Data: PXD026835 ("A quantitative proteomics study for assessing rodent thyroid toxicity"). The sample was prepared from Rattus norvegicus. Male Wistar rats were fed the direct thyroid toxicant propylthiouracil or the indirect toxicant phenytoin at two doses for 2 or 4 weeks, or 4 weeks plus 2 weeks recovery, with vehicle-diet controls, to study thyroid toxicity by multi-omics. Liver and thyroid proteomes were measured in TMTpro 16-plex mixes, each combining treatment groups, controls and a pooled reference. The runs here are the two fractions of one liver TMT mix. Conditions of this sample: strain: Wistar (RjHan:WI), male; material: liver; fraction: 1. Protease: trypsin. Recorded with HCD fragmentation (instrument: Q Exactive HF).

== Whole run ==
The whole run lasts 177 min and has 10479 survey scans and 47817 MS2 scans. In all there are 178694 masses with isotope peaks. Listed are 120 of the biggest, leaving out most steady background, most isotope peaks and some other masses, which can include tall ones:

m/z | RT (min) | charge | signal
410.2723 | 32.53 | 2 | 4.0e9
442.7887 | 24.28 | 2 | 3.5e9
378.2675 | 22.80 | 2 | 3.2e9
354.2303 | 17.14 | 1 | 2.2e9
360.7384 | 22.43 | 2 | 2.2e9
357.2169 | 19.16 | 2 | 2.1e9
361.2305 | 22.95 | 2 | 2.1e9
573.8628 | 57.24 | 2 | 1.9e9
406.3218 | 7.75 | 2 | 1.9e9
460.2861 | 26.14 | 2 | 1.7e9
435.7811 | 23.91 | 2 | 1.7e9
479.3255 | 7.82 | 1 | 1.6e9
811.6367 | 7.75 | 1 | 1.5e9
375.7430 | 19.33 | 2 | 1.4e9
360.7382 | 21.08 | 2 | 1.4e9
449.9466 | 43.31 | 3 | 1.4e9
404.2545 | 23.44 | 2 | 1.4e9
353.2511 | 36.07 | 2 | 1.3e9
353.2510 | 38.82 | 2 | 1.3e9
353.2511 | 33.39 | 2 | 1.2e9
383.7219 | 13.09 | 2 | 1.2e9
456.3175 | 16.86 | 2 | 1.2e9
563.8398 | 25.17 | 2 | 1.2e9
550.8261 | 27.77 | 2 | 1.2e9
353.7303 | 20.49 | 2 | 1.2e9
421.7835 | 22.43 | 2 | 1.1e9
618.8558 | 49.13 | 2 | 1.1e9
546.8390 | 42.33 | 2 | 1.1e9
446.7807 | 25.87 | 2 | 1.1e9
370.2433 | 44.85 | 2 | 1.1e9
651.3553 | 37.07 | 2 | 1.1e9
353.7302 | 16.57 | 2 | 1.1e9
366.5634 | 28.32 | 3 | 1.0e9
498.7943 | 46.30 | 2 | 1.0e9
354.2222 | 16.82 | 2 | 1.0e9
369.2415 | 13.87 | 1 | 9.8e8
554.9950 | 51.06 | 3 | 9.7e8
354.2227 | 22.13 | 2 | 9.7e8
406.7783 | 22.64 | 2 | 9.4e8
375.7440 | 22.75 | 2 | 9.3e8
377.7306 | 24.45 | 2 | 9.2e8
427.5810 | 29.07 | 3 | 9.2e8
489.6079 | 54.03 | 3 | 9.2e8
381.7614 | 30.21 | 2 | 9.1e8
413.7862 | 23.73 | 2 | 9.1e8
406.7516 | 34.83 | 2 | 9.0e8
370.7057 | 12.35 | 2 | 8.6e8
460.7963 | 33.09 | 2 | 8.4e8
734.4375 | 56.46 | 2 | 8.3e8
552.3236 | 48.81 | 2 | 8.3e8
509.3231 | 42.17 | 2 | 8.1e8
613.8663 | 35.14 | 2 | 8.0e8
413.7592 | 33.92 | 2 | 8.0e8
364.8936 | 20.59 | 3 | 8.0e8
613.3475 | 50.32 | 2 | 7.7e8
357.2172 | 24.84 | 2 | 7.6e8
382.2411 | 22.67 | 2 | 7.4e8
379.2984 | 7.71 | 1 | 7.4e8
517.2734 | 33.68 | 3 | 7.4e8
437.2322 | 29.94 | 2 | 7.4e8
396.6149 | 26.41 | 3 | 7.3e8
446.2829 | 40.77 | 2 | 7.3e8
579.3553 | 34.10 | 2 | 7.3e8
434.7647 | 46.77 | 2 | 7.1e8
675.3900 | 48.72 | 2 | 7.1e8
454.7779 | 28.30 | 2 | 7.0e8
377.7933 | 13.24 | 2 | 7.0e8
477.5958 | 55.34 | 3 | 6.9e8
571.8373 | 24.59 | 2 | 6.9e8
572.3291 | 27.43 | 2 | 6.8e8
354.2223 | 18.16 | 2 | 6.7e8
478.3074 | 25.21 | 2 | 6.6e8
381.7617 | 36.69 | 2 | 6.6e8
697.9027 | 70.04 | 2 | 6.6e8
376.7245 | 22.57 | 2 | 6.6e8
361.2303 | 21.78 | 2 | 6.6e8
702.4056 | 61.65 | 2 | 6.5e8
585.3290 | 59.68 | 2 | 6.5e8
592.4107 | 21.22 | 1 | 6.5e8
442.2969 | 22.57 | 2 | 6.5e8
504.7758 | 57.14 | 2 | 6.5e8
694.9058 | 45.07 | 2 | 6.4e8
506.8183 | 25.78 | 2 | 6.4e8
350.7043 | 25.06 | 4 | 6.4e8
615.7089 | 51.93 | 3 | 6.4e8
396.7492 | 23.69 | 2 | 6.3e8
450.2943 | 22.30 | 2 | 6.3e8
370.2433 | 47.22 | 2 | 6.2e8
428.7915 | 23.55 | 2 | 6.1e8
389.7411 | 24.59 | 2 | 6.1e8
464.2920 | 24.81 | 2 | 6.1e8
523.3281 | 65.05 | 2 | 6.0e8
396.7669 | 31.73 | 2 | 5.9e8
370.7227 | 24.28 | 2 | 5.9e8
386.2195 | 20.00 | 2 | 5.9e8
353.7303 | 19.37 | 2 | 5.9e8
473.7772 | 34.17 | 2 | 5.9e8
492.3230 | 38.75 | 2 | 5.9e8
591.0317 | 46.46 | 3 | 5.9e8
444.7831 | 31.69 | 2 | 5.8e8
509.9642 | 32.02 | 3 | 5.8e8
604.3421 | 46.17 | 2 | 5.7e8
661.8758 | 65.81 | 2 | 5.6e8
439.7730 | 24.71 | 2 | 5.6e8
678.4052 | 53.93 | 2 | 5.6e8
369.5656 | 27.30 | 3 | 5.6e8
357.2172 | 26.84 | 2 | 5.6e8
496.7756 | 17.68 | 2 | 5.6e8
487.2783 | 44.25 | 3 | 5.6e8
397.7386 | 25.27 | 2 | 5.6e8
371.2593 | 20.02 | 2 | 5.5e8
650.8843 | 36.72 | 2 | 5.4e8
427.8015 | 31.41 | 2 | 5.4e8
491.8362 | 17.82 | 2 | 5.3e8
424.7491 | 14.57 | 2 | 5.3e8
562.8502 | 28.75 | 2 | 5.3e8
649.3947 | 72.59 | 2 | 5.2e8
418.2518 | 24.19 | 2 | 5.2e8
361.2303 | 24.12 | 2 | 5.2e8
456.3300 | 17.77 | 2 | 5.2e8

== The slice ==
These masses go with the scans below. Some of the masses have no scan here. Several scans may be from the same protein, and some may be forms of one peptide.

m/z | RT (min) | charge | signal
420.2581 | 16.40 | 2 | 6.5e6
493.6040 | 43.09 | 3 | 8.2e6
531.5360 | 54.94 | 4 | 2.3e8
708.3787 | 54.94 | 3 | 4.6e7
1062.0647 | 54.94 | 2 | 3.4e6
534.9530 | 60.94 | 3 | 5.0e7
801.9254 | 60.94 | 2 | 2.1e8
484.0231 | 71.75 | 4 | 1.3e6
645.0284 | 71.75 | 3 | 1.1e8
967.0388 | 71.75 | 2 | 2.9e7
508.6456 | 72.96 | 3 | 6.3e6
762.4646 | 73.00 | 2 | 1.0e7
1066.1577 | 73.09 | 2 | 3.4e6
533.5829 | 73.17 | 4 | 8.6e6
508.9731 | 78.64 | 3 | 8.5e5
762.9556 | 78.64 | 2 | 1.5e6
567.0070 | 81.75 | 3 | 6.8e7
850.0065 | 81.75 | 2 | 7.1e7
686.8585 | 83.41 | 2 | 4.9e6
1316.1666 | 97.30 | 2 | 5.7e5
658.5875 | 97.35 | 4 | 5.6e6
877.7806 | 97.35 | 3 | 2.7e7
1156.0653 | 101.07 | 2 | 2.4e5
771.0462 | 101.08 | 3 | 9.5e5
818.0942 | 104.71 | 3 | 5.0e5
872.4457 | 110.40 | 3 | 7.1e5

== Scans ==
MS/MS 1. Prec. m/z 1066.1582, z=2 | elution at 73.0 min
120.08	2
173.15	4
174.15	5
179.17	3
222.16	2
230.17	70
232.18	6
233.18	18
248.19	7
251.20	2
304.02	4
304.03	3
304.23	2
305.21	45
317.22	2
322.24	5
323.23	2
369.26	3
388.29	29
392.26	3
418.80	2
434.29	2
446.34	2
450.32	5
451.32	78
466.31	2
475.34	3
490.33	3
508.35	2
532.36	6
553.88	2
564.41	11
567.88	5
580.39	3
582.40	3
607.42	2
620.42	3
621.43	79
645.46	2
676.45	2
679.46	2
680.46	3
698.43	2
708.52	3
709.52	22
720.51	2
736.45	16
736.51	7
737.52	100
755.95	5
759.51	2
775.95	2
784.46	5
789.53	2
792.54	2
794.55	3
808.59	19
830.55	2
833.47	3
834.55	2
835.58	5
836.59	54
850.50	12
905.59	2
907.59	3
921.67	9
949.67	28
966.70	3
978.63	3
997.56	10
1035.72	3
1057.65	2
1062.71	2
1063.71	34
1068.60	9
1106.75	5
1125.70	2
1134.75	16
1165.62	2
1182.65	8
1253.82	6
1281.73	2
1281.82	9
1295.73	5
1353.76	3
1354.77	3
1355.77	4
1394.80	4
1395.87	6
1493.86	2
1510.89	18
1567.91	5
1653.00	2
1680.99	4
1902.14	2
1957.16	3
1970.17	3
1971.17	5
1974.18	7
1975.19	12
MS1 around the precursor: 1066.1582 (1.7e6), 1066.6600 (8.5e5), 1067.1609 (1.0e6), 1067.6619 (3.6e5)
Identified fragments: {"120.08": "immonium F", "305.21": "tag ion", "434.29": "y1-17", "451.32": "y1", "564.41": "y2", "567.88": "b5^2+", "621.43": "y3", "698.43": "b7^2+", "709.52": "a1", "736.45": "y4", "737.52": "b1", "755.95": "b8^2+", "775.95": "b9-17^2+", "784.46": "b9^2+", "808.59": "a2", "833.47": "y5-17", "836.59": "b2", "850.50": "y5", "921.67": "a3", "949.67": "b3", "997.56": "y6", "1035.72": "a4", "1057.65": "prec-17^2+", "1063.71": "b4", "1068.60": "y7", "1106.75": "a5", "1134.75": "b5", "1165.62": "y8-17", "1182.65": "y8", "1253.82": "a6", "1281.82": "b6", "1295.73": "y9", "1394.80": "y10", "1395.87": "b7", "1493.86": "b8-17", "1510.89": "b8", "1567.91": "b9", "1653.00": "a10", "1680.99": "b10"}
Assignment: [+304.2071]-K[+304.2071]VINAFNDGLK[+304.2071] (confidence 0.99)
Protein: Hemoglobin subunit beta-1 (Hbb, P02091) (or a close relative)

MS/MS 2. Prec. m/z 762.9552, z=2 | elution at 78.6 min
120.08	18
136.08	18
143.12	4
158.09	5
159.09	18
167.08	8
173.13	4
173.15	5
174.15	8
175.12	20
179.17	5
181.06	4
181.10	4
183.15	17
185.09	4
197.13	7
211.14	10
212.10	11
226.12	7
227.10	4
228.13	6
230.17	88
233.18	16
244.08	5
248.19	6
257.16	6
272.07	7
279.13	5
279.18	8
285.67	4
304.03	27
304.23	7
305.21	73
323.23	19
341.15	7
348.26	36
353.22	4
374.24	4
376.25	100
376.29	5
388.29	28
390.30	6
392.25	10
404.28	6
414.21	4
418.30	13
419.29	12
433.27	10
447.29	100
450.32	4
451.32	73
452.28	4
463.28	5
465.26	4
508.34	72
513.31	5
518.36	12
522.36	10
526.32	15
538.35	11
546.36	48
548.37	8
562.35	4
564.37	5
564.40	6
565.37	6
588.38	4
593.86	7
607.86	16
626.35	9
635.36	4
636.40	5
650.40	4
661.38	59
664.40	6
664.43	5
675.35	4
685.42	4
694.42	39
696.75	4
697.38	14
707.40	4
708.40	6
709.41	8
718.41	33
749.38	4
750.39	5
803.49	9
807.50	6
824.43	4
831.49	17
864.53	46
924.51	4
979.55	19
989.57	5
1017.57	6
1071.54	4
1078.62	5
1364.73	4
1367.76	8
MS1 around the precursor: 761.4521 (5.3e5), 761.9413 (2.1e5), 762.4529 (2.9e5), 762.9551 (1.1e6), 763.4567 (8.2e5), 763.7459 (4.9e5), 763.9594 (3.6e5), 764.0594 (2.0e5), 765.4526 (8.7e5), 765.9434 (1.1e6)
Identified fragments: {"159.09": "immonium W", "305.21": "tag ion", "348.26": "a1", "376.25": "b1", "414.21": "int(GLWG)", "419.29": "a2", "447.29": "b2", "451.32": "y1", "508.34": "y2", "518.36": "a3", "546.36": "b3", "661.38": "b4", "694.42": "y3", "718.41": "b5", "803.49": "a6", "807.50": "y4", "831.49": "b6", "864.53": "y5", "979.55": "y6", "989.57": "a7", "1017.57": "b7", "1078.62": "y7"}
Assignment: [+304.2071]-AAVN[+0.9840]GLWGK[+304.2071] (confidence 0.99)
Protein: Hemoglobin subunit beta-1 (Hbb, P02091) (or a close relative)

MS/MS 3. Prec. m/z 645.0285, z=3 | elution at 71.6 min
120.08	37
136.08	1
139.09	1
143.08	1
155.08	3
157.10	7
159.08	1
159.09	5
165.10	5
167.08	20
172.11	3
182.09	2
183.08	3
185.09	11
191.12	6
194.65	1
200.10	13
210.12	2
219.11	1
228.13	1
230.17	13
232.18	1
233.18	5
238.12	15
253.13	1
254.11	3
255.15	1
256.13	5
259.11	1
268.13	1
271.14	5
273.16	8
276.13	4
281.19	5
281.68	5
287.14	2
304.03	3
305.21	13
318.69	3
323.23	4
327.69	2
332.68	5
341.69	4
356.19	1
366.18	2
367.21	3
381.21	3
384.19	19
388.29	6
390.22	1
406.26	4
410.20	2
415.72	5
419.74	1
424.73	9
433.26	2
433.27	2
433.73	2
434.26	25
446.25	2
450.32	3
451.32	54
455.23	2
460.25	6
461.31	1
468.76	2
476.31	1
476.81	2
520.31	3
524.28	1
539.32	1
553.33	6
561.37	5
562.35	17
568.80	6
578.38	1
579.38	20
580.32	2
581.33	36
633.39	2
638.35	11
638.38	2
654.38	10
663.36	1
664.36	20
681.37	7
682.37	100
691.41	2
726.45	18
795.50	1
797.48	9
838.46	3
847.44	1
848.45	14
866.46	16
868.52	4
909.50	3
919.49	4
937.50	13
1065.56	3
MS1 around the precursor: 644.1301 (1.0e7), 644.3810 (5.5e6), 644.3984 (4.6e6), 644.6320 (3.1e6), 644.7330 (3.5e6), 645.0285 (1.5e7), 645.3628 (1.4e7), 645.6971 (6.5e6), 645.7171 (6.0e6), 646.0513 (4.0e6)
Identified fragments: {"120.08": "immonium F", "143.08": "int(AA)", "157.10": "int(PS-28)", "159.08": "int(SA)", "167.08": "int(PS-18)", "172.11": "int(AQ-28)", "185.09": "int(PS)", "191.12": "int(AF-28)", "200.10": "int(AQ)", "219.11": "int(AF)", "238.12": "int(PSA-18)", "256.13": "int(PSA)", "271.14": "int(AQA)", "276.13": "int(FQ)", "281.68": "y2-17^2+", "287.14": "int(SAQ)", "305.21": "tag ion", "384.19": "int(PSAQ)", "406.26": "a1", "434.26": "b1", "451.32": "y1", "455.23": "int(PSAQA)", "553.33": "a2", "561.37": "y2-18", "562.35": "y2-17", "579.38": "y2", "581.33": "b2", "654.38": "a3", "664.36": "b3-18", "682.37": "b3", "726.45": "y3", "797.48": "y4", "838.46": "a5", "848.45": "b5-18", "866.46": "b5", "868.52": "y5", "909.50": "a6", "919.49": "b6-18", "937.50": "b6", "1065.56": "b7"}
Assignment: [+304.2071]-EFTPSAQAAFQK[+304.2071] (confidence 0.99)
Protein: a variant or close relative of Hemoglobin subunit beta-1 (Hbb, P02091)

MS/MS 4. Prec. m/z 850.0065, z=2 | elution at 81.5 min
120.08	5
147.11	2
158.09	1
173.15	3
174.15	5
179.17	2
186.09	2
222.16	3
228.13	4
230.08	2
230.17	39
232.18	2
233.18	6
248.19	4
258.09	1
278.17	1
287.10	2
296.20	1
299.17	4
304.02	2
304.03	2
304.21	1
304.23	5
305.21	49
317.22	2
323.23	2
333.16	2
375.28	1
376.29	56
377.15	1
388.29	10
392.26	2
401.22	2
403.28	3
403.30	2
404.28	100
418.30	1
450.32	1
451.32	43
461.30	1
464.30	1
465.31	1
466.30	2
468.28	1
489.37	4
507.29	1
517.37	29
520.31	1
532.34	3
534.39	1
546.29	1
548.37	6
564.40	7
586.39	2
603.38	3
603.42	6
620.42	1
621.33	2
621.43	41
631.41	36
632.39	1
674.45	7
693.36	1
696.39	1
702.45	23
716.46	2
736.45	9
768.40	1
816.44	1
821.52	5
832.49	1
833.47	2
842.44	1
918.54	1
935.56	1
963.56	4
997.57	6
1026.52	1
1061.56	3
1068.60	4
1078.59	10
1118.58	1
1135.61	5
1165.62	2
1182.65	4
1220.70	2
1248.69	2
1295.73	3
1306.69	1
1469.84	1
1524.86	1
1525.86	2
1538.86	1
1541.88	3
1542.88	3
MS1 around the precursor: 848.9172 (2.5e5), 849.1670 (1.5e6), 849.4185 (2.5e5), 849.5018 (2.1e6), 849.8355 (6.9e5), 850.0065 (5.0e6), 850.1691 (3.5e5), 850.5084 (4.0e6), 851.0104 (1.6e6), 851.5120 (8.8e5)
Relative to scan 1, the neutral mass is about 432.30 Da lighter. Recurring here: scan 1's y1, y2, y3, y4, y6, y7, y8 and y9. Moved by the same mass: scan 1's b2 to 404.28 (b1 here), b3 to 517.37 (b2 here), b4 to 631.41 (b3 here), b5 to 702.45 (b4 here), b7 to 963.56 (b6 here).
Identified fragments: {"120.08": "immonium F", "158.09": "int(NA-28)", "186.09": "int(NA)", "228.13": "int(IN)", "230.08": "int(ND)", "287.10": "int(NDG)", "299.17": "int(INA)", "305.21": "tag ion", "333.16": "int(NAF)", "376.29": "a1", "377.15": "int(FND)", "404.28": "b1", "451.32": "y1", "489.37": "a2", "517.37": "b2", "564.40": "y2", "603.42": "a3", "621.43": "y3", "631.41": "b3", "674.45": "a4", "702.45": "b4", "736.45": "y4", "832.49": "b5-17", "833.47": "y5-17", "935.56": "a6", "963.56": "b6", "997.57": "y6", "1061.56": "b7-17", "1068.60": "y7", "1078.59": "b7", "1118.58": "b8-17", "1135.61": "b8", "1165.62": "y8-17", "1182.65": "y8", "1220.70": "a9", "1248.69": "b9", "1295.73": "y9"}
Assignment: [+304.2071]-VINAFNDGLK[+304.2071] (confidence 0.99)
Protein: Hemoglobin subunit beta-1 (Hbb, P02091) (or a close relative)

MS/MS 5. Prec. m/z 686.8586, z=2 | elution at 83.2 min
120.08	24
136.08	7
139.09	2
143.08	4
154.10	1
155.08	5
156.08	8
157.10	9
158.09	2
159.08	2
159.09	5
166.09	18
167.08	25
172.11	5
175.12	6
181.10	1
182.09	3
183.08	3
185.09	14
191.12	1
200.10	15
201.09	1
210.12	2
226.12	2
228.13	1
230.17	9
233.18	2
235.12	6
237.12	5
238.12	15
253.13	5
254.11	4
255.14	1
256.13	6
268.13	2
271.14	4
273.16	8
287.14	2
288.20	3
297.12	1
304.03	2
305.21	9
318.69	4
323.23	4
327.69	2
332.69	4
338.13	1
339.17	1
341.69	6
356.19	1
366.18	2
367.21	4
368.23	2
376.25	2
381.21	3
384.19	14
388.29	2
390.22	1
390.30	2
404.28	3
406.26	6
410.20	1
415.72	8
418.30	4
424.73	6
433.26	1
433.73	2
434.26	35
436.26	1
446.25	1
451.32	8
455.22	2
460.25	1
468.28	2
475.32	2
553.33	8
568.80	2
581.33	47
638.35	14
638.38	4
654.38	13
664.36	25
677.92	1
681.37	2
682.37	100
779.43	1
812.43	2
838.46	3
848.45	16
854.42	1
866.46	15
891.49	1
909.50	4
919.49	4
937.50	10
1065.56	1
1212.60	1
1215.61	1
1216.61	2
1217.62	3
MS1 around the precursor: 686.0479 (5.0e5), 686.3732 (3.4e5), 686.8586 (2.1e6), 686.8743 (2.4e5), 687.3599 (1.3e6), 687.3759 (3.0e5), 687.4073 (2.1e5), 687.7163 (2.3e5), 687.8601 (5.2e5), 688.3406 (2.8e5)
Compared with scan 3, the neutral mass is about 560.36 Da lighter. Recurring here: scan 3's b1, b2, b3, b5, b6 and b7. Moved by the same mass: that scan's y3 to 166.09 (y1 here), y4 to 237.12 (y2 here).
Identified fragments: {"120.08": "immonium F", "143.08": "int(AA)", "157.10": "int(PS-28)", "159.08": "int(SA)", "166.09": "y1", "167.08": "int(PS-18)", "172.11": "int(AQ-28)", "185.09": "int(PS)", "200.10": "int(AQ)", "237.12": "y2", "238.12": "int(PSA-18)", "256.13": "int(PSA)", "271.14": "int(AQA)", "287.14": "int(SAQ)", "305.21": "tag ion", "384.19": "int(PSAQ)", "406.26": "a1", "434.26": "b1", "455.22": "int(PSAQA)", "553.33": "a2", "581.33": "b2", "654.38": "a3", "664.36": "b3-18", "682.37": "b3", "779.43": "b4", "838.46": "a5", "848.45": "b5-18", "866.46": "b5", "909.50": "a6", "919.49": "b6-18", "937.50": "b6", "1065.56": "b7"}
Assignment: [+304.2071]-EFTPSAQAAF (confidence 0.99)
Protein: a variant or close relative of Hemoglobin subunit beta-1 (Hbb, P02091)

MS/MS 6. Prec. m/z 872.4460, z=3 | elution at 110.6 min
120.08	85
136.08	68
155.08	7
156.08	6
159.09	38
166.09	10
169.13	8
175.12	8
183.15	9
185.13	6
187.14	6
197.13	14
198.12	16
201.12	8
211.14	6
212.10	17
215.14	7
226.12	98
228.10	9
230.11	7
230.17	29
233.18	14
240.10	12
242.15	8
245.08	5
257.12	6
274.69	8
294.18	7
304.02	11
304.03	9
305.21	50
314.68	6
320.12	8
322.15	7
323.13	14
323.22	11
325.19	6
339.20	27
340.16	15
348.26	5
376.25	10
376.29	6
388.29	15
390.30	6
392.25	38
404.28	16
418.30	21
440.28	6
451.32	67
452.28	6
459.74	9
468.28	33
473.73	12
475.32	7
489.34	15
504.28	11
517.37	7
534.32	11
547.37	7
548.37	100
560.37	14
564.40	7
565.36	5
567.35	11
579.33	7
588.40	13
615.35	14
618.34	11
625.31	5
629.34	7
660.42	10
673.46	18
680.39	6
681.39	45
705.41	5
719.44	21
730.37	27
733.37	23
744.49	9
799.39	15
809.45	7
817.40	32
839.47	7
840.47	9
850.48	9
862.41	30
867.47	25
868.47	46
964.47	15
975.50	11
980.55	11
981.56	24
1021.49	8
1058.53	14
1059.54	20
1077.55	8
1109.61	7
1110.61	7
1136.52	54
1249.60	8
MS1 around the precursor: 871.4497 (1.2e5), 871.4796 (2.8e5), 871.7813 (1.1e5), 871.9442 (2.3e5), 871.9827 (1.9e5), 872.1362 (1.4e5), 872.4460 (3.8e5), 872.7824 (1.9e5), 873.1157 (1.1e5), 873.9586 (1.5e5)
Identified fragments: {"120.08": "immonium F", "136.08": "immonium Y", "212.10": "int(ASA-18)", "230.11": "int(ASA)", "274.69": "y2^2+", "305.21": "tag ion", "320.12": "int(FGD)", "440.28": "a1", "451.32": "y1", "468.28": "b1", "548.37": "y2", "615.35": "b2", "719.44": "y4", "730.37": "b3", "799.39": "b4-18", "817.40": "b4", "850.48": "y5", "964.47": "b5", "1021.49": "b6", "1136.52": "b7", "1249.60": "b8"}
Assignment: [+304.2071]-YFDSFGDLSSASAIMGNPK[+304.2071] (confidence 0.99)
Protein: Hemoglobin subunit beta-1 (Hbb, P02091) (or a close relative)

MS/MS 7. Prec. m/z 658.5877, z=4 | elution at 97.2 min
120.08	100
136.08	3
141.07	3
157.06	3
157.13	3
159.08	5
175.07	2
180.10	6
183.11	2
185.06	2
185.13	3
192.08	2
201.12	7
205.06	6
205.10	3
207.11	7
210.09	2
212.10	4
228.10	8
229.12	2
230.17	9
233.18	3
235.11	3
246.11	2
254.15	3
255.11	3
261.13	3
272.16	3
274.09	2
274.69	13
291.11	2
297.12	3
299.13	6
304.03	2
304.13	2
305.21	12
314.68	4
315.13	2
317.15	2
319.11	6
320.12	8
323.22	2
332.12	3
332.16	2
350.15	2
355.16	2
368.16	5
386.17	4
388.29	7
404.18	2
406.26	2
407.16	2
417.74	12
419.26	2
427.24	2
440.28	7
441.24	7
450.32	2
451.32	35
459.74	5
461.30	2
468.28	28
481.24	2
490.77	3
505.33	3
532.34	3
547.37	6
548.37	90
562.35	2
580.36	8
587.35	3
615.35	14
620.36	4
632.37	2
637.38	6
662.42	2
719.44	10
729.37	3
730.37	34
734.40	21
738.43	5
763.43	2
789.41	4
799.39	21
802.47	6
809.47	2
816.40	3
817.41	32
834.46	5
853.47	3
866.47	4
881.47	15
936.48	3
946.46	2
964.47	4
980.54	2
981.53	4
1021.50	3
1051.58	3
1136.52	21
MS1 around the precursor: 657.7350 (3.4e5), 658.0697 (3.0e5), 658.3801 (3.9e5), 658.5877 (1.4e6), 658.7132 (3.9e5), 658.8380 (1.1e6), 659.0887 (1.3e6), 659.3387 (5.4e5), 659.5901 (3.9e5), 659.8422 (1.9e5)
Relative to scan 6, this peptide measures about 16.01 Da heavier. The peaks in common include that scan's b4, b5, b6, b7, y1, y2, y2^2+ and y4. Moved by the same mass: that scan's y5 to 866.47.
Identified fragments: {"120.08": "immonium F", "136.08": "immonium Y", "141.07": "int(SA-18)", "157.06": "int(SS-18)", "157.13": "int(AI-28)", "159.08": "int(SA)", "175.07": "int(SS)", "183.11": "int(LS-18)", "185.13": "int(AI)", "201.12": "int(LS)", "205.06": "int(M[+15.9949]G)", "205.10": "int(FG)", "207.11": "int(SF-28)", "212.10": "int(NP)", "228.10": "int(SSA-18)", "229.12": "int(DL)", "235.11": "int(SF)", "246.11": "int(SSA)", "254.15": "int(SAI-18)", "261.13": "int(IM[+15.9949])", "272.16": "int(SAI)", "274.69": "y2^2+", "305.21": "tag ion", "317.15": "int(SASA)", "319.11": "int(M[+15.9949]GN)", "320.12": "int(FGD)", "332.16": "int(AIM[+15.9949])", "407.16": "int(DSFG)", "440.28": "a1", "451.32": "y1", "468.28": "b1", "548.37": "y2", "587.35": "a2", "615.35": "b2", "662.42": "y3", "719.44": "y4", "730.37": "b3", "789.41": "a4", "799.39": "b4-18", "802.47": "y5-64", "817.41": "b4", "866.47": "y5", "936.48": "a5", "946.46": "b5-18", "964.47": "b5", "1021.50": "b6", "1136.52": "b7"}
Assignment: [+304.2071]-YFDSFGDLSSASAIM[+15.9949]GNPK[+304.2071] (confidence 0.99)
Protein: Hemoglobin subunit beta-1 (Hbb, P02091) (or a close relative)
Further peaks fit a co-eluting peptide: [+304.2071]-TVDNFVALATGEK[+304.2071] [z=3] - b2 505.33, y2 580.36, b3 620.36, y3 637.38, b4 734.40, y4 738.43, y5 809.47, b5 881.47, b6 980.54, b7 1051.58

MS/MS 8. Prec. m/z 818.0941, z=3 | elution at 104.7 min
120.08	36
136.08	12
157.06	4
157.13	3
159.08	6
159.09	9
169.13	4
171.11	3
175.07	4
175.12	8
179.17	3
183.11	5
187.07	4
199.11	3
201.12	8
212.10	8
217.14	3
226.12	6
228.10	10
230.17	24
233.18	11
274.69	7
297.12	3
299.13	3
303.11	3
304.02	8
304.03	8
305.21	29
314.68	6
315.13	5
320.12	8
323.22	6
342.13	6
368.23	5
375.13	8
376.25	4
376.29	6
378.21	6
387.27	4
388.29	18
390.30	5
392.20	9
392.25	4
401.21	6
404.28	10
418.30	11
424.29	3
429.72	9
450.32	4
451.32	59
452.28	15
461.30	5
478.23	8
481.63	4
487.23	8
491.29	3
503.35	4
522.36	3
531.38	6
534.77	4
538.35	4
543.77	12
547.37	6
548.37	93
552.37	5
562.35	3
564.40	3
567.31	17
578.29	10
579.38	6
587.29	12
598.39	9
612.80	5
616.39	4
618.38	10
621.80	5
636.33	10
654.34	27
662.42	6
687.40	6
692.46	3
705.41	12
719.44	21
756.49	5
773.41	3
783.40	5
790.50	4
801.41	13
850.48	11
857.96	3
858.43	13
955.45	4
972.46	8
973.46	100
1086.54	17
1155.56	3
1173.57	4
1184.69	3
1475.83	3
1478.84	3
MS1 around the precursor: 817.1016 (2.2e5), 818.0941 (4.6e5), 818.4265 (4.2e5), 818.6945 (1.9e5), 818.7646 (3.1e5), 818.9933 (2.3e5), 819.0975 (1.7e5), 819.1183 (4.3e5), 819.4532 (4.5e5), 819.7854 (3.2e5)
Relative to scan 6, this peptide measures about 163.06 Da lighter. The peaks in common include scan 6's y1, y2, y2^2+, y4 and y5. Shifted by that mass: scan 6's b2 to 452.28 (b1 here), b3 to 567.31 (b2 here), b4 to 654.34 (b3 here), b5 to 801.41 (b4 here), b6 to 858.43 (b5 here).
Identified fragments: {"120.08": "immonium F", "157.06": "int(SS-18)", "159.08": "int(SA)", "175.07": "int(SS)", "183.11": "int(LS-18)", "201.12": "int(LS)", "212.10": "int(NP)", "274.69": "y2^2+", "303.11": "int(MGN)", "305.21": "tag ion", "320.12": "int(FGD)", "424.29": "a1", "451.32": "y1", "452.28": "b1", "548.37": "y2", "567.31": "b2", "636.33": "b3-18", "654.34": "b3", "662.42": "y3", "719.44": "y4", "773.41": "a4", "783.40": "b4-18", "801.41": "b4", "850.48": "y5", "858.43": "b5", "955.45": "b6-18", "973.46": "b6", "1086.54": "b7", "1155.56": "b8-18", "1173.57": "b8"}
Assignment: [+304.2071]-FDSFGDLSSASAIMGNPK[+304.2071] (confidence 0.99)
Protein: Hemoglobin subunit beta-1 (Hbb, P02091) (or a close relative)

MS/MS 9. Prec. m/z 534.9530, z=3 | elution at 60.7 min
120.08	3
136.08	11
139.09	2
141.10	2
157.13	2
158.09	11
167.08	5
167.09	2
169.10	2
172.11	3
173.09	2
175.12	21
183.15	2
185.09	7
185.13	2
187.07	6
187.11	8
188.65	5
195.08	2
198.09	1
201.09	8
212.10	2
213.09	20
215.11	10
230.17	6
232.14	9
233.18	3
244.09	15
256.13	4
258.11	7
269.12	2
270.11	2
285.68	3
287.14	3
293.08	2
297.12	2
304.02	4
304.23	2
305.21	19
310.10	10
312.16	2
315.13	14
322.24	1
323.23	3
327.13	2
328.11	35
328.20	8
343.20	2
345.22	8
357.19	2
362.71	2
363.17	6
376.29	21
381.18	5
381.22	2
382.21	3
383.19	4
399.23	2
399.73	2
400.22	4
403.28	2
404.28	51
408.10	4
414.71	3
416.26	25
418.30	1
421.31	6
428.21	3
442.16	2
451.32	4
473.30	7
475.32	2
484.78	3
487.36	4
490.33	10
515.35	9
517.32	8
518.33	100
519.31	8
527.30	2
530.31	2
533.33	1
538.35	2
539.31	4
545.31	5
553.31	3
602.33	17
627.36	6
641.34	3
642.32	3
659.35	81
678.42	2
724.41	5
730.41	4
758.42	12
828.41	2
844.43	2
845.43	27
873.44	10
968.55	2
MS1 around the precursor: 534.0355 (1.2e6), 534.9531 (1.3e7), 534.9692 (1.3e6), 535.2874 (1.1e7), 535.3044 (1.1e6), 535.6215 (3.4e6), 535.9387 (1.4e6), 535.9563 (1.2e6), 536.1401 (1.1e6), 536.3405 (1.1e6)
Identified fragments: {"157.13": "int(AL-28)", "158.09": "y1-17", "173.09": "int(EA-28)", "175.12": "y1", "185.09": "int(PD-28)", "185.13": "int(AL)", "187.07": "int(GE)", "201.09": "int(EA)", "212.10": "int(NP)", "213.09": "int(PD)", "215.11": "y2-17", "232.14": "y2", "244.09": "int(GGE)", "258.11": "int(GEA)", "305.21": "tag ion", "315.13": "int(GGEA)", "327.13": "int(NPD)", "328.11": "int(PDD)", "328.20": "y3-17", "345.22": "y3", "376.29": "a1", "399.23": "y4-17", "404.28": "b1", "416.26": "y4", "442.16": "int(NPDD)", "490.33": "a2", "518.33": "b2", "527.30": "y5-18", "545.31": "y5", "602.33": "y6", "641.34": "y7-18", "642.32": "y7-17", "659.35": "y7", "730.41": "b4", "758.42": "y8", "828.41": "b5-17", "845.43": "b5", "873.44": "y9"}
Assignment: [+304.2071]-VNPDDVGGEALGR (confidence 0.99)
Protein: Hemoglobin subunit beta-1 (Hbb, P02091) (or a close relative)

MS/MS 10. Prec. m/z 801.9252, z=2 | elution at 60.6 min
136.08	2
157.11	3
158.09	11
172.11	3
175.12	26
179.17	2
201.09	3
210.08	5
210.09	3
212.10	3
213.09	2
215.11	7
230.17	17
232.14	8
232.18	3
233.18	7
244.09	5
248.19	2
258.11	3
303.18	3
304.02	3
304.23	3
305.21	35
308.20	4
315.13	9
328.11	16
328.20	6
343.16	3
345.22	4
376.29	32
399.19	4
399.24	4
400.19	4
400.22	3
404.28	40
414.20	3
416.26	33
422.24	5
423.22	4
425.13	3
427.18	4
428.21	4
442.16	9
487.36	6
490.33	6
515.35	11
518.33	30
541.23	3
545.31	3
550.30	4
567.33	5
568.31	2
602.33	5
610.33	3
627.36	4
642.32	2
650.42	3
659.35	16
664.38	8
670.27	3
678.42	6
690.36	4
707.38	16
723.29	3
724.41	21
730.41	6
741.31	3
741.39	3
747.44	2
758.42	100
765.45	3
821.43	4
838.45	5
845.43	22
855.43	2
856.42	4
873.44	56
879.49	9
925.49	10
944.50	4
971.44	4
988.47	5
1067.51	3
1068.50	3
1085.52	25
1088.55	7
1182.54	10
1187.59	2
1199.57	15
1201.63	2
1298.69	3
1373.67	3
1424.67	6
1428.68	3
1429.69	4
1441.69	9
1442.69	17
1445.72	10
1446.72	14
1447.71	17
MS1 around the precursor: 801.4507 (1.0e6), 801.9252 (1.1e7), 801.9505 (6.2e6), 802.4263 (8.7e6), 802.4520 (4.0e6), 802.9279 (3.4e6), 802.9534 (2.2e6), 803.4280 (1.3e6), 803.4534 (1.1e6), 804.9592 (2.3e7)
Same neutral mass as scan 9, at another charge and at about the same time. The peaks in common include scan 9's y2, y3, y4, y5, y6, y7, y8 and y9.
Identified fragments: {"157.11": "y1-18", "158.09": "y1-17", "175.12": "y1", "201.09": "int(EA)", "212.10": "int(NP)", "213.09": "int(PD)", "215.11": "y2-17", "232.14": "y2", "244.09": "int(GGE)", "258.11": "int(GEA)", "305.21": "tag ion", "315.13": "int(GGEA)", "328.11": "int(PDD)", "328.20": "y3-17", "343.16": "int(VGGE)", "345.22": "y3", "376.29": "a1", "399.24": "y4-17", "404.28": "b1", "416.26": "y4", "427.18": "int(PDDV)", "442.16": "int(NPDD)", "490.33": "a2", "518.33": "b2", "541.23": "int(PDDVGG)", "545.31": "y5", "602.33": "y6", "642.32": "y7-17", "659.35": "y7", "730.41": "b4", "741.39": "y8-17", "758.42": "y8", "845.43": "b5", "855.43": "y9-18", "856.42": "y9-17", "873.44": "y9", "944.50": "b6", "971.44": "y10-17", "988.47": "y10", "1067.51": "y11-18", "1068.50": "y11-17", "1085.52": "y11", "1182.54": "y12-17", "1187.59": "b9", "1199.57": "y12"}
Assignment: [+304.2071]-VNPDDVGGEALGR (confidence 0.99)
Protein: Hemoglobin subunit beta-1 (Hbb, P02091) (or a close relative)

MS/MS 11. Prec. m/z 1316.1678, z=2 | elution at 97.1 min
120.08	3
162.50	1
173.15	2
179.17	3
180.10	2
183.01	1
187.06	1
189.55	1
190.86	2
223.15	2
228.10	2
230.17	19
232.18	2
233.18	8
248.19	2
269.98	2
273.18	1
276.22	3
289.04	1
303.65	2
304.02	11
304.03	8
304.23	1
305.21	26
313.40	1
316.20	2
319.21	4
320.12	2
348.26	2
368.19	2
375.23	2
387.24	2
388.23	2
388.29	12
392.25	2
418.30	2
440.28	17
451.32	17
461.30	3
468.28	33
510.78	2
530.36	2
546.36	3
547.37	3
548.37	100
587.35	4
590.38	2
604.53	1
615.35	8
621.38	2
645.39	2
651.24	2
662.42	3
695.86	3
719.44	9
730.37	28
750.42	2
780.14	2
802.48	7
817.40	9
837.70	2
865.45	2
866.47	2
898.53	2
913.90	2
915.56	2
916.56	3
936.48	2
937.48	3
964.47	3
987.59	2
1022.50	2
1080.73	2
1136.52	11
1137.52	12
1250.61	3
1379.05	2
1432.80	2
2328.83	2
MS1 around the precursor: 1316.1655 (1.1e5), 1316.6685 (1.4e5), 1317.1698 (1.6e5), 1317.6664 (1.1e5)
Same neutral mass as scan 7, in a different charge state and at about the same time. Shared peaks include that scan's b4, b5, b7, y1, y2, y3, y4 and y5.
Identified fragments: {"120.08": "immonium F", "305.21": "tag ion", "320.12": "int(FGD)", "440.28": "a1", "451.32": "y1", "468.28": "b1", "530.36": "y2-18", "548.37": "y2", "587.35": "a2", "615.35": "b2", "645.39": "y3-17", "662.42": "y3", "719.44": "y4", "730.37": "b3", "802.48": "y5-64", "817.40": "b4", "866.47": "y5", "915.56": "y6-64", "936.48": "a5", "964.47": "b5", "1136.52": "b7", "1137.52": "b7 iso1"}
Assignment: [+304.2071]-YFDSFGDLSSASAIM[+15.9949]GNPK[+304.2071] (confidence 0.99)
Protein: Hemoglobin subunit beta-1 (Hbb, P02091) (or a close relative)

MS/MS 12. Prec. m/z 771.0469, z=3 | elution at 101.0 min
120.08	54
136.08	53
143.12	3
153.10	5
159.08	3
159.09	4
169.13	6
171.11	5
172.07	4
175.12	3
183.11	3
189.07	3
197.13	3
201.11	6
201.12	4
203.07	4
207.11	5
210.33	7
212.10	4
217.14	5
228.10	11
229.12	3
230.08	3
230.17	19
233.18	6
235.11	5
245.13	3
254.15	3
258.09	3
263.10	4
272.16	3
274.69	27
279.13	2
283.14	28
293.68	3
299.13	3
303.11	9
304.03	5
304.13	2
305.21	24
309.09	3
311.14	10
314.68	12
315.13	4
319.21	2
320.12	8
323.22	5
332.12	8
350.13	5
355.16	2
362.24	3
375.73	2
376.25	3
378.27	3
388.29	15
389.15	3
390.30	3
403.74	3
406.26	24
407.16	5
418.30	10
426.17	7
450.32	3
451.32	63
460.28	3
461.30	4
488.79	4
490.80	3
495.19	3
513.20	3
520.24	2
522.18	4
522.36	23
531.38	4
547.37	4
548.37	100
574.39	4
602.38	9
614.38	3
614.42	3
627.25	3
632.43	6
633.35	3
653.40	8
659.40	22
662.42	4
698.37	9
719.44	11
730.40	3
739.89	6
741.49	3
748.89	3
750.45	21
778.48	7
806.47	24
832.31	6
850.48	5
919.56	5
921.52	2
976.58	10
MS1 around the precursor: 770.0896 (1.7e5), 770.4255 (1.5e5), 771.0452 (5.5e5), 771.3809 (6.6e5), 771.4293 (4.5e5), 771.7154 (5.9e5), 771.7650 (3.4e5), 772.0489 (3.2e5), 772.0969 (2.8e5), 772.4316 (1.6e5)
Compared with scan 6, this peptide measures about 304.20 Da lighter. Recurring here: that scan's y1, y2, y2^2+, y4 and y5. Shifted by that mass: that scan's b3 to 426.17, b4 to 513.20, b7 to 832.31.
Identified fragments: {"120.08": "immonium F", "136.08": "immonium Y", "159.08": "int(SA)", "172.07": "int(GN)", "183.11": "int(LS-18)", "189.07": "int(MG)", "201.12": "int(LS)", "203.07": "int(DS)", "207.11": "int(SF-28)", "212.10": "int(NP)", "217.14": "int(IM-28)", "229.12": "int(DL)", "235.11": "int(SF)", "245.13": "int(IM)", "254.15": "int(SAI-18)", "263.10": "int(FD)", "272.16": "int(SAI)", "274.69": "y2^2+", "283.14": "a2", "303.11": "int(MGN)", "305.21": "tag ion", "311.14": "b2", "320.12": "int(FGD)", "332.12": "int(FDS-18)", "350.13": "int(FDS)", "407.16": "int(DSFG)", "426.17": "b3", "451.32": "y1", "495.19": "b4-18", "513.20": "b4", "548.37": "y2", "662.42": "y3", "719.44": "y4", "832.31": "b7", "850.48": "y5"}
Assignment: YFDSFGDLSSASAIMGNPK[+304.2071] (confidence 0.99)
Protein: Hemoglobin subunit beta-1 (Hbb, P02091) (or a close relative)

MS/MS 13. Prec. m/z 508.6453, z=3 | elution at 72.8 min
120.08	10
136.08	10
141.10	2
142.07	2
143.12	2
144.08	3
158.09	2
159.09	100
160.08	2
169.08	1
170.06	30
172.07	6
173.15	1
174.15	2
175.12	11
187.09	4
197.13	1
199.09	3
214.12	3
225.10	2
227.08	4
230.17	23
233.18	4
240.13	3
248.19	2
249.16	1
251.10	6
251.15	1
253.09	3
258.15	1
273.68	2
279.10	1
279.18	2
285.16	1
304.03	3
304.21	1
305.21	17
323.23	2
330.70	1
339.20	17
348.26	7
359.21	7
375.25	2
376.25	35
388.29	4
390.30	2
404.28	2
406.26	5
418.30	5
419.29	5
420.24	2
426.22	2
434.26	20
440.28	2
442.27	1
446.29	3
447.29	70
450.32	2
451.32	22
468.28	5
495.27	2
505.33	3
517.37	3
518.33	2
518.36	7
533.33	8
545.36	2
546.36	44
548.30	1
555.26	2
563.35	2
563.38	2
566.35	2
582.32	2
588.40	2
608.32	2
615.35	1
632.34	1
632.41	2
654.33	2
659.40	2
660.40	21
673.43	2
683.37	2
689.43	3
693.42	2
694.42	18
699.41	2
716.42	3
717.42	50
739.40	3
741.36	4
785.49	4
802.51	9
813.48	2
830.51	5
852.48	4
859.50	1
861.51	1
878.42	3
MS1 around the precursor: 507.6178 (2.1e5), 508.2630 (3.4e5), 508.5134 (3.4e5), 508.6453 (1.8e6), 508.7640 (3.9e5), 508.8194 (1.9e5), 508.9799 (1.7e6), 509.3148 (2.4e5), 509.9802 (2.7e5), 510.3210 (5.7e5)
Relative to scan 2, this peptide measures about 0.98 Da lighter. The peaks in common include that scan's b1, b2, b3, y1 and y3. Shifted by that mass: scan 2's b4 to 660.40, b5 to 717.42, b6 to 830.51.
Identified fragments: {"144.08": "int(NG-28)", "159.09": "immonium W", "172.07": "int(NG)", "214.12": "int(VN)", "285.16": "int(AVN)", "305.21": "tag ion", "339.20": "y3-17^2+", "348.26": "a1", "376.25": "b1", "419.29": "a2", "447.29": "b2", "451.32": "y1", "518.36": "a3", "546.36": "b3", "632.41": "a4", "660.40": "b4", "689.43": "a5", "694.42": "y3", "699.41": "b5-18", "717.42": "b5", "802.51": "a6", "813.48": "b6-17", "830.51": "b6"}
Assignment: [+304.2071]-AAVNGLWGK[+304.2071] (confidence 0.99)
Protein: Hemoglobin subunit beta-1 (Hbb, P02091) (or a close relative)

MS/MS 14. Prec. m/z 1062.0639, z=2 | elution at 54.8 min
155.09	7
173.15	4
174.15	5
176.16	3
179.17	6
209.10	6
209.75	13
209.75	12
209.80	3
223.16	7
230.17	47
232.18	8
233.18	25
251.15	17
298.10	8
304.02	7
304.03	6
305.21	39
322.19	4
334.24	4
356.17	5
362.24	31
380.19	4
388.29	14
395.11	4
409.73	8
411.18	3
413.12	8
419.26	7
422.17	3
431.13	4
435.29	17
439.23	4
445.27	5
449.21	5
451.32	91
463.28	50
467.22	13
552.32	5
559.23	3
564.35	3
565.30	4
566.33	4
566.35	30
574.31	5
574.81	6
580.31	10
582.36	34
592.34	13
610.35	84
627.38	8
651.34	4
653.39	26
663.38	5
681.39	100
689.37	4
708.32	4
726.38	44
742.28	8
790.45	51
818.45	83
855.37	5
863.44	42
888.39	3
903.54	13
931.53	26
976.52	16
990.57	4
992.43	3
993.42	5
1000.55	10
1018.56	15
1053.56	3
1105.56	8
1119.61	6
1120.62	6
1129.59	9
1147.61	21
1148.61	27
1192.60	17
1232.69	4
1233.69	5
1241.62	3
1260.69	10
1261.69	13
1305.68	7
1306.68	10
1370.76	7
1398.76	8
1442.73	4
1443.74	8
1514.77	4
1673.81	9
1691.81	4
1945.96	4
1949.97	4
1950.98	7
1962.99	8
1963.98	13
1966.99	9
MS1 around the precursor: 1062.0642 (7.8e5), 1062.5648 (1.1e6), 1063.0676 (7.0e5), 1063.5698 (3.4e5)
Identified fragments: {"209.10": "int(AH)", "223.16": "int(HL-28)", "251.15": "int(HL)", "298.10": "int(HC[+57.0215])", "305.21": "tag ion", "322.19": "int(AHL)", "334.24": "a1", "356.17": "int(FAH)", "362.24": "b1", "380.19": "int(ELH)", "411.18": "int(LHC[+57.0215])", "413.12": "int(HC[+57.0215]D)", "435.29": "a2", "445.27": "b2-18", "451.32": "y1", "463.28": "b2", "467.22": "int(HLSE)", "565.30": "b8-18^2+", "566.35": "y2", "574.31": "b8^2+", "574.81": "b8^2+ iso1", "582.36": "a3", "592.34": "b3-18", "610.35": "b3", "653.39": "a4", "663.38": "b4-18", "681.39": "b4", "726.38": "y3", "790.45": "a5", "818.45": "b5", "863.44": "y4", "903.54": "a6", "931.53": "b6", "976.52": "y5", "990.57": "a7", "1000.55": "b7-18", "1018.56": "b7", "1053.56": "prec-17^2+", "1105.56": "y6", "1119.61": "a8", "1120.62": "a8 iso1", "1129.59": "b8-18", "1147.61": "b8", "1148.61": "b8 iso1", "1192.60": "y7", "1232.69": "a9", "1233.69": "a9 iso1", "1260.69": "b9", "1261.69": "b9 iso1", "1305.68": "y8", "1306.68": "y8 iso1", "1442.73": "y9"}
Assignment: [+304.2071]-GTFAHLSELHC[+57.0215]DK[+304.2071] (confidence 0.99)
Protein: Hemoglobin subunit beta-1 (Hbb, P02091) (or a close relative)

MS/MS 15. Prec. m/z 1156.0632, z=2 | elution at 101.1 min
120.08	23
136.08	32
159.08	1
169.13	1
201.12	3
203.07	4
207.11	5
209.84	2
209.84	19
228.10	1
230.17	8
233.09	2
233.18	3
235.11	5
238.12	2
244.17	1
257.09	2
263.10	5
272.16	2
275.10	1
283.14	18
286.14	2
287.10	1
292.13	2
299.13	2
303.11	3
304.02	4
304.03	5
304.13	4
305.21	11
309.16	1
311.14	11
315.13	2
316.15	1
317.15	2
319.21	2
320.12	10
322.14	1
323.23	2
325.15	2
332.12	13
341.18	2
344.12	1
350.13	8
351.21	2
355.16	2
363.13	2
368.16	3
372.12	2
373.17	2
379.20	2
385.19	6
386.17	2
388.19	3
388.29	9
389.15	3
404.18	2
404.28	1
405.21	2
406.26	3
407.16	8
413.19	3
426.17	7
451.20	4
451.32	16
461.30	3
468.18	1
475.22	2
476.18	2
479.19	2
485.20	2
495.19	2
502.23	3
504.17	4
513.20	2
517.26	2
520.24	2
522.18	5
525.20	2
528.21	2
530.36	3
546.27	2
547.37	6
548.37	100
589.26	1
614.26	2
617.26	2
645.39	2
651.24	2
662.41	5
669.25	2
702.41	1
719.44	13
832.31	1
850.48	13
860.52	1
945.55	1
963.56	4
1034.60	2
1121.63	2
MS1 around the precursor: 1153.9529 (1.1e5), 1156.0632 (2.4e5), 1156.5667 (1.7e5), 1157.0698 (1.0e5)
The same neutral mass as scan 12, in a different charge state and at about the same time. Recurring here: that scan's b3, b4, b7, y1, y2, y3, y4 and y5.
Identified fragments: {"120.08": "immonium F", "136.08": "immonium Y", "159.08": "int(SA)", "201.12": "int(LS)", "203.07": "int(DS)", "207.11": "int(SF-28)", "235.11": "int(SF)", "263.10": "int(FD)", "272.16": "int(SAI)", "283.14": "a2", "286.14": "int(GDL)", "292.13": "int(SFG)", "303.11": "int(MGN)", "305.21": "tag ion", "311.14": "b2", "316.15": "int(DLS)", "317.15": "int(SASA)", "320.12": "int(FGD)", "332.12": "int(FDS-18)", "350.13": "int(FDS)", "373.17": "int(GDLS)", "407.16": "int(DSFG)", "426.17": "b3", "451.32": "y1", "485.20": "a4", "495.19": "b4-18", "513.20": "b4", "530.36": "y2-18", "548.37": "y2", "645.39": "y3-17", "662.41": "y3", "702.41": "y4-17", "719.44": "y4", "832.31": "b7", "850.48": "y5", "963.56": "y6", "1034.60": "y7", "1121.63": "y8"}
Assignment: YFDSFGDLSSASAIMGNPK[+304.2071] (confidence 0.99)
Protein: Hemoglobin subunit beta-1 (Hbb, P02091) (or a close relative)

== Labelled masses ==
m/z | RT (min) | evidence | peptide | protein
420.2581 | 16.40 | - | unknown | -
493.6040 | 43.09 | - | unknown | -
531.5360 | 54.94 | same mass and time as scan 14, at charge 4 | [+304.2071]-GTFAHLSELHC[+57.0215]DK[+304.2071] | Hbb (or a close relative)
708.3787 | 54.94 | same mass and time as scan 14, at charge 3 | [+304.2071]-GTFAHLSELHC[+57.0215]DK[+304.2071] | Hbb (or a close relative)
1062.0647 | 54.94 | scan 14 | [+304.2071]-GTFAHLSELHC[+57.0215]DK[+304.2071] | Hbb (or a close relative)
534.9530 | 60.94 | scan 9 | [+304.2071]-VNPDDVGGEALGR | Hbb (or a close relative)
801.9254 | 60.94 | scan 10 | [+304.2071]-VNPDDVGGEALGR | Hbb (or a close relative)
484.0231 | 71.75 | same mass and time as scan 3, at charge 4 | [+304.2071]-EFTPSAQAAFQK[+304.2071] | a variant or close relative of Hbb
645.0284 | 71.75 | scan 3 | [+304.2071]-EFTPSAQAAFQK[+304.2071] | a variant or close relative of Hbb
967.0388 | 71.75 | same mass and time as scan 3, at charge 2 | [+304.2071]-EFTPSAQAAFQK[+304.2071] | a variant or close relative of Hbb
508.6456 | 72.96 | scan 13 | [+304.2071]-AAVNGLWGK[+304.2071] | Hbb (or a close relative)
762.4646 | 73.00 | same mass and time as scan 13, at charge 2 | [+304.2071]-AAVNGLWGK[+304.2071] | Hbb (or a close relative)
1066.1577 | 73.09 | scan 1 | [+304.2071]-K[+304.2071]VINAFNDGLK[+304.2071] | Hbb (or a close relative)
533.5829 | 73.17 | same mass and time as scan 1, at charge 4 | [+304.2071]-K[+304.2071]VINAFNDGLK[+304.2071] | Hbb (or a close relative)
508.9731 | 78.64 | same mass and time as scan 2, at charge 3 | [+304.2071]-AAVN[+0.9840]GLWGK[+304.2071] | Hbb (or a close relative)
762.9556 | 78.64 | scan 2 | [+304.2071]-AAVN[+0.9840]GLWGK[+304.2071] | Hbb (or a close relative)
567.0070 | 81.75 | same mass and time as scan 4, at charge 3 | [+304.2071]-VINAFNDGLK[+304.2071] | Hbb (or a close relative)
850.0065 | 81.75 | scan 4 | [+304.2071]-VINAFNDGLK[+304.2071] | Hbb (or a close relative)
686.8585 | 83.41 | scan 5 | [+304.2071]-EFTPSAQAAF | a variant or close relative of Hbb
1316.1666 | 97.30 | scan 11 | [+304.2071]-YFDSFGDLSSASAIM[+15.9949]GNPK[+304.2071] | Hbb (or a close relative)
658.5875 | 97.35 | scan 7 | [+304.2071]-YFDSFGDLSSASAIM[+15.9949]GNPK[+304.2071] | Hbb (or a close relative)
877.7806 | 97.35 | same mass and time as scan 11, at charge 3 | [+304.2071]-YFDSFGDLSSASAIM[+15.9949]GNPK[+304.2071] | Hbb (or a close relative)
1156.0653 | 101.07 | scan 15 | YFDSFGDLSSASAIMGNPK[+304.2071] | Hbb (or a close relative)
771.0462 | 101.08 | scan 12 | YFDSFGDLSSASAIMGNPK[+304.2071] | Hbb (or a close relative)
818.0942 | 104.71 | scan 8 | [+304.2071]-FDSFGDLSSASAIMGNPK[+304.2071] | Hbb (or a close relative)
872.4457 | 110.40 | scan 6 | [+304.2071]-YFDSFGDLSSASAIMGNPK[+304.2071] | Hbb (or a close relative)

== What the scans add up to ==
- Scans 1, 2, 3, 4, 5, 6, 7, 8, 9, 10, 11, 12, 13, 14 and 15: 9 peptides of Hemoglobin subunit beta-1 (Hbb, P02091) or of its close relatives.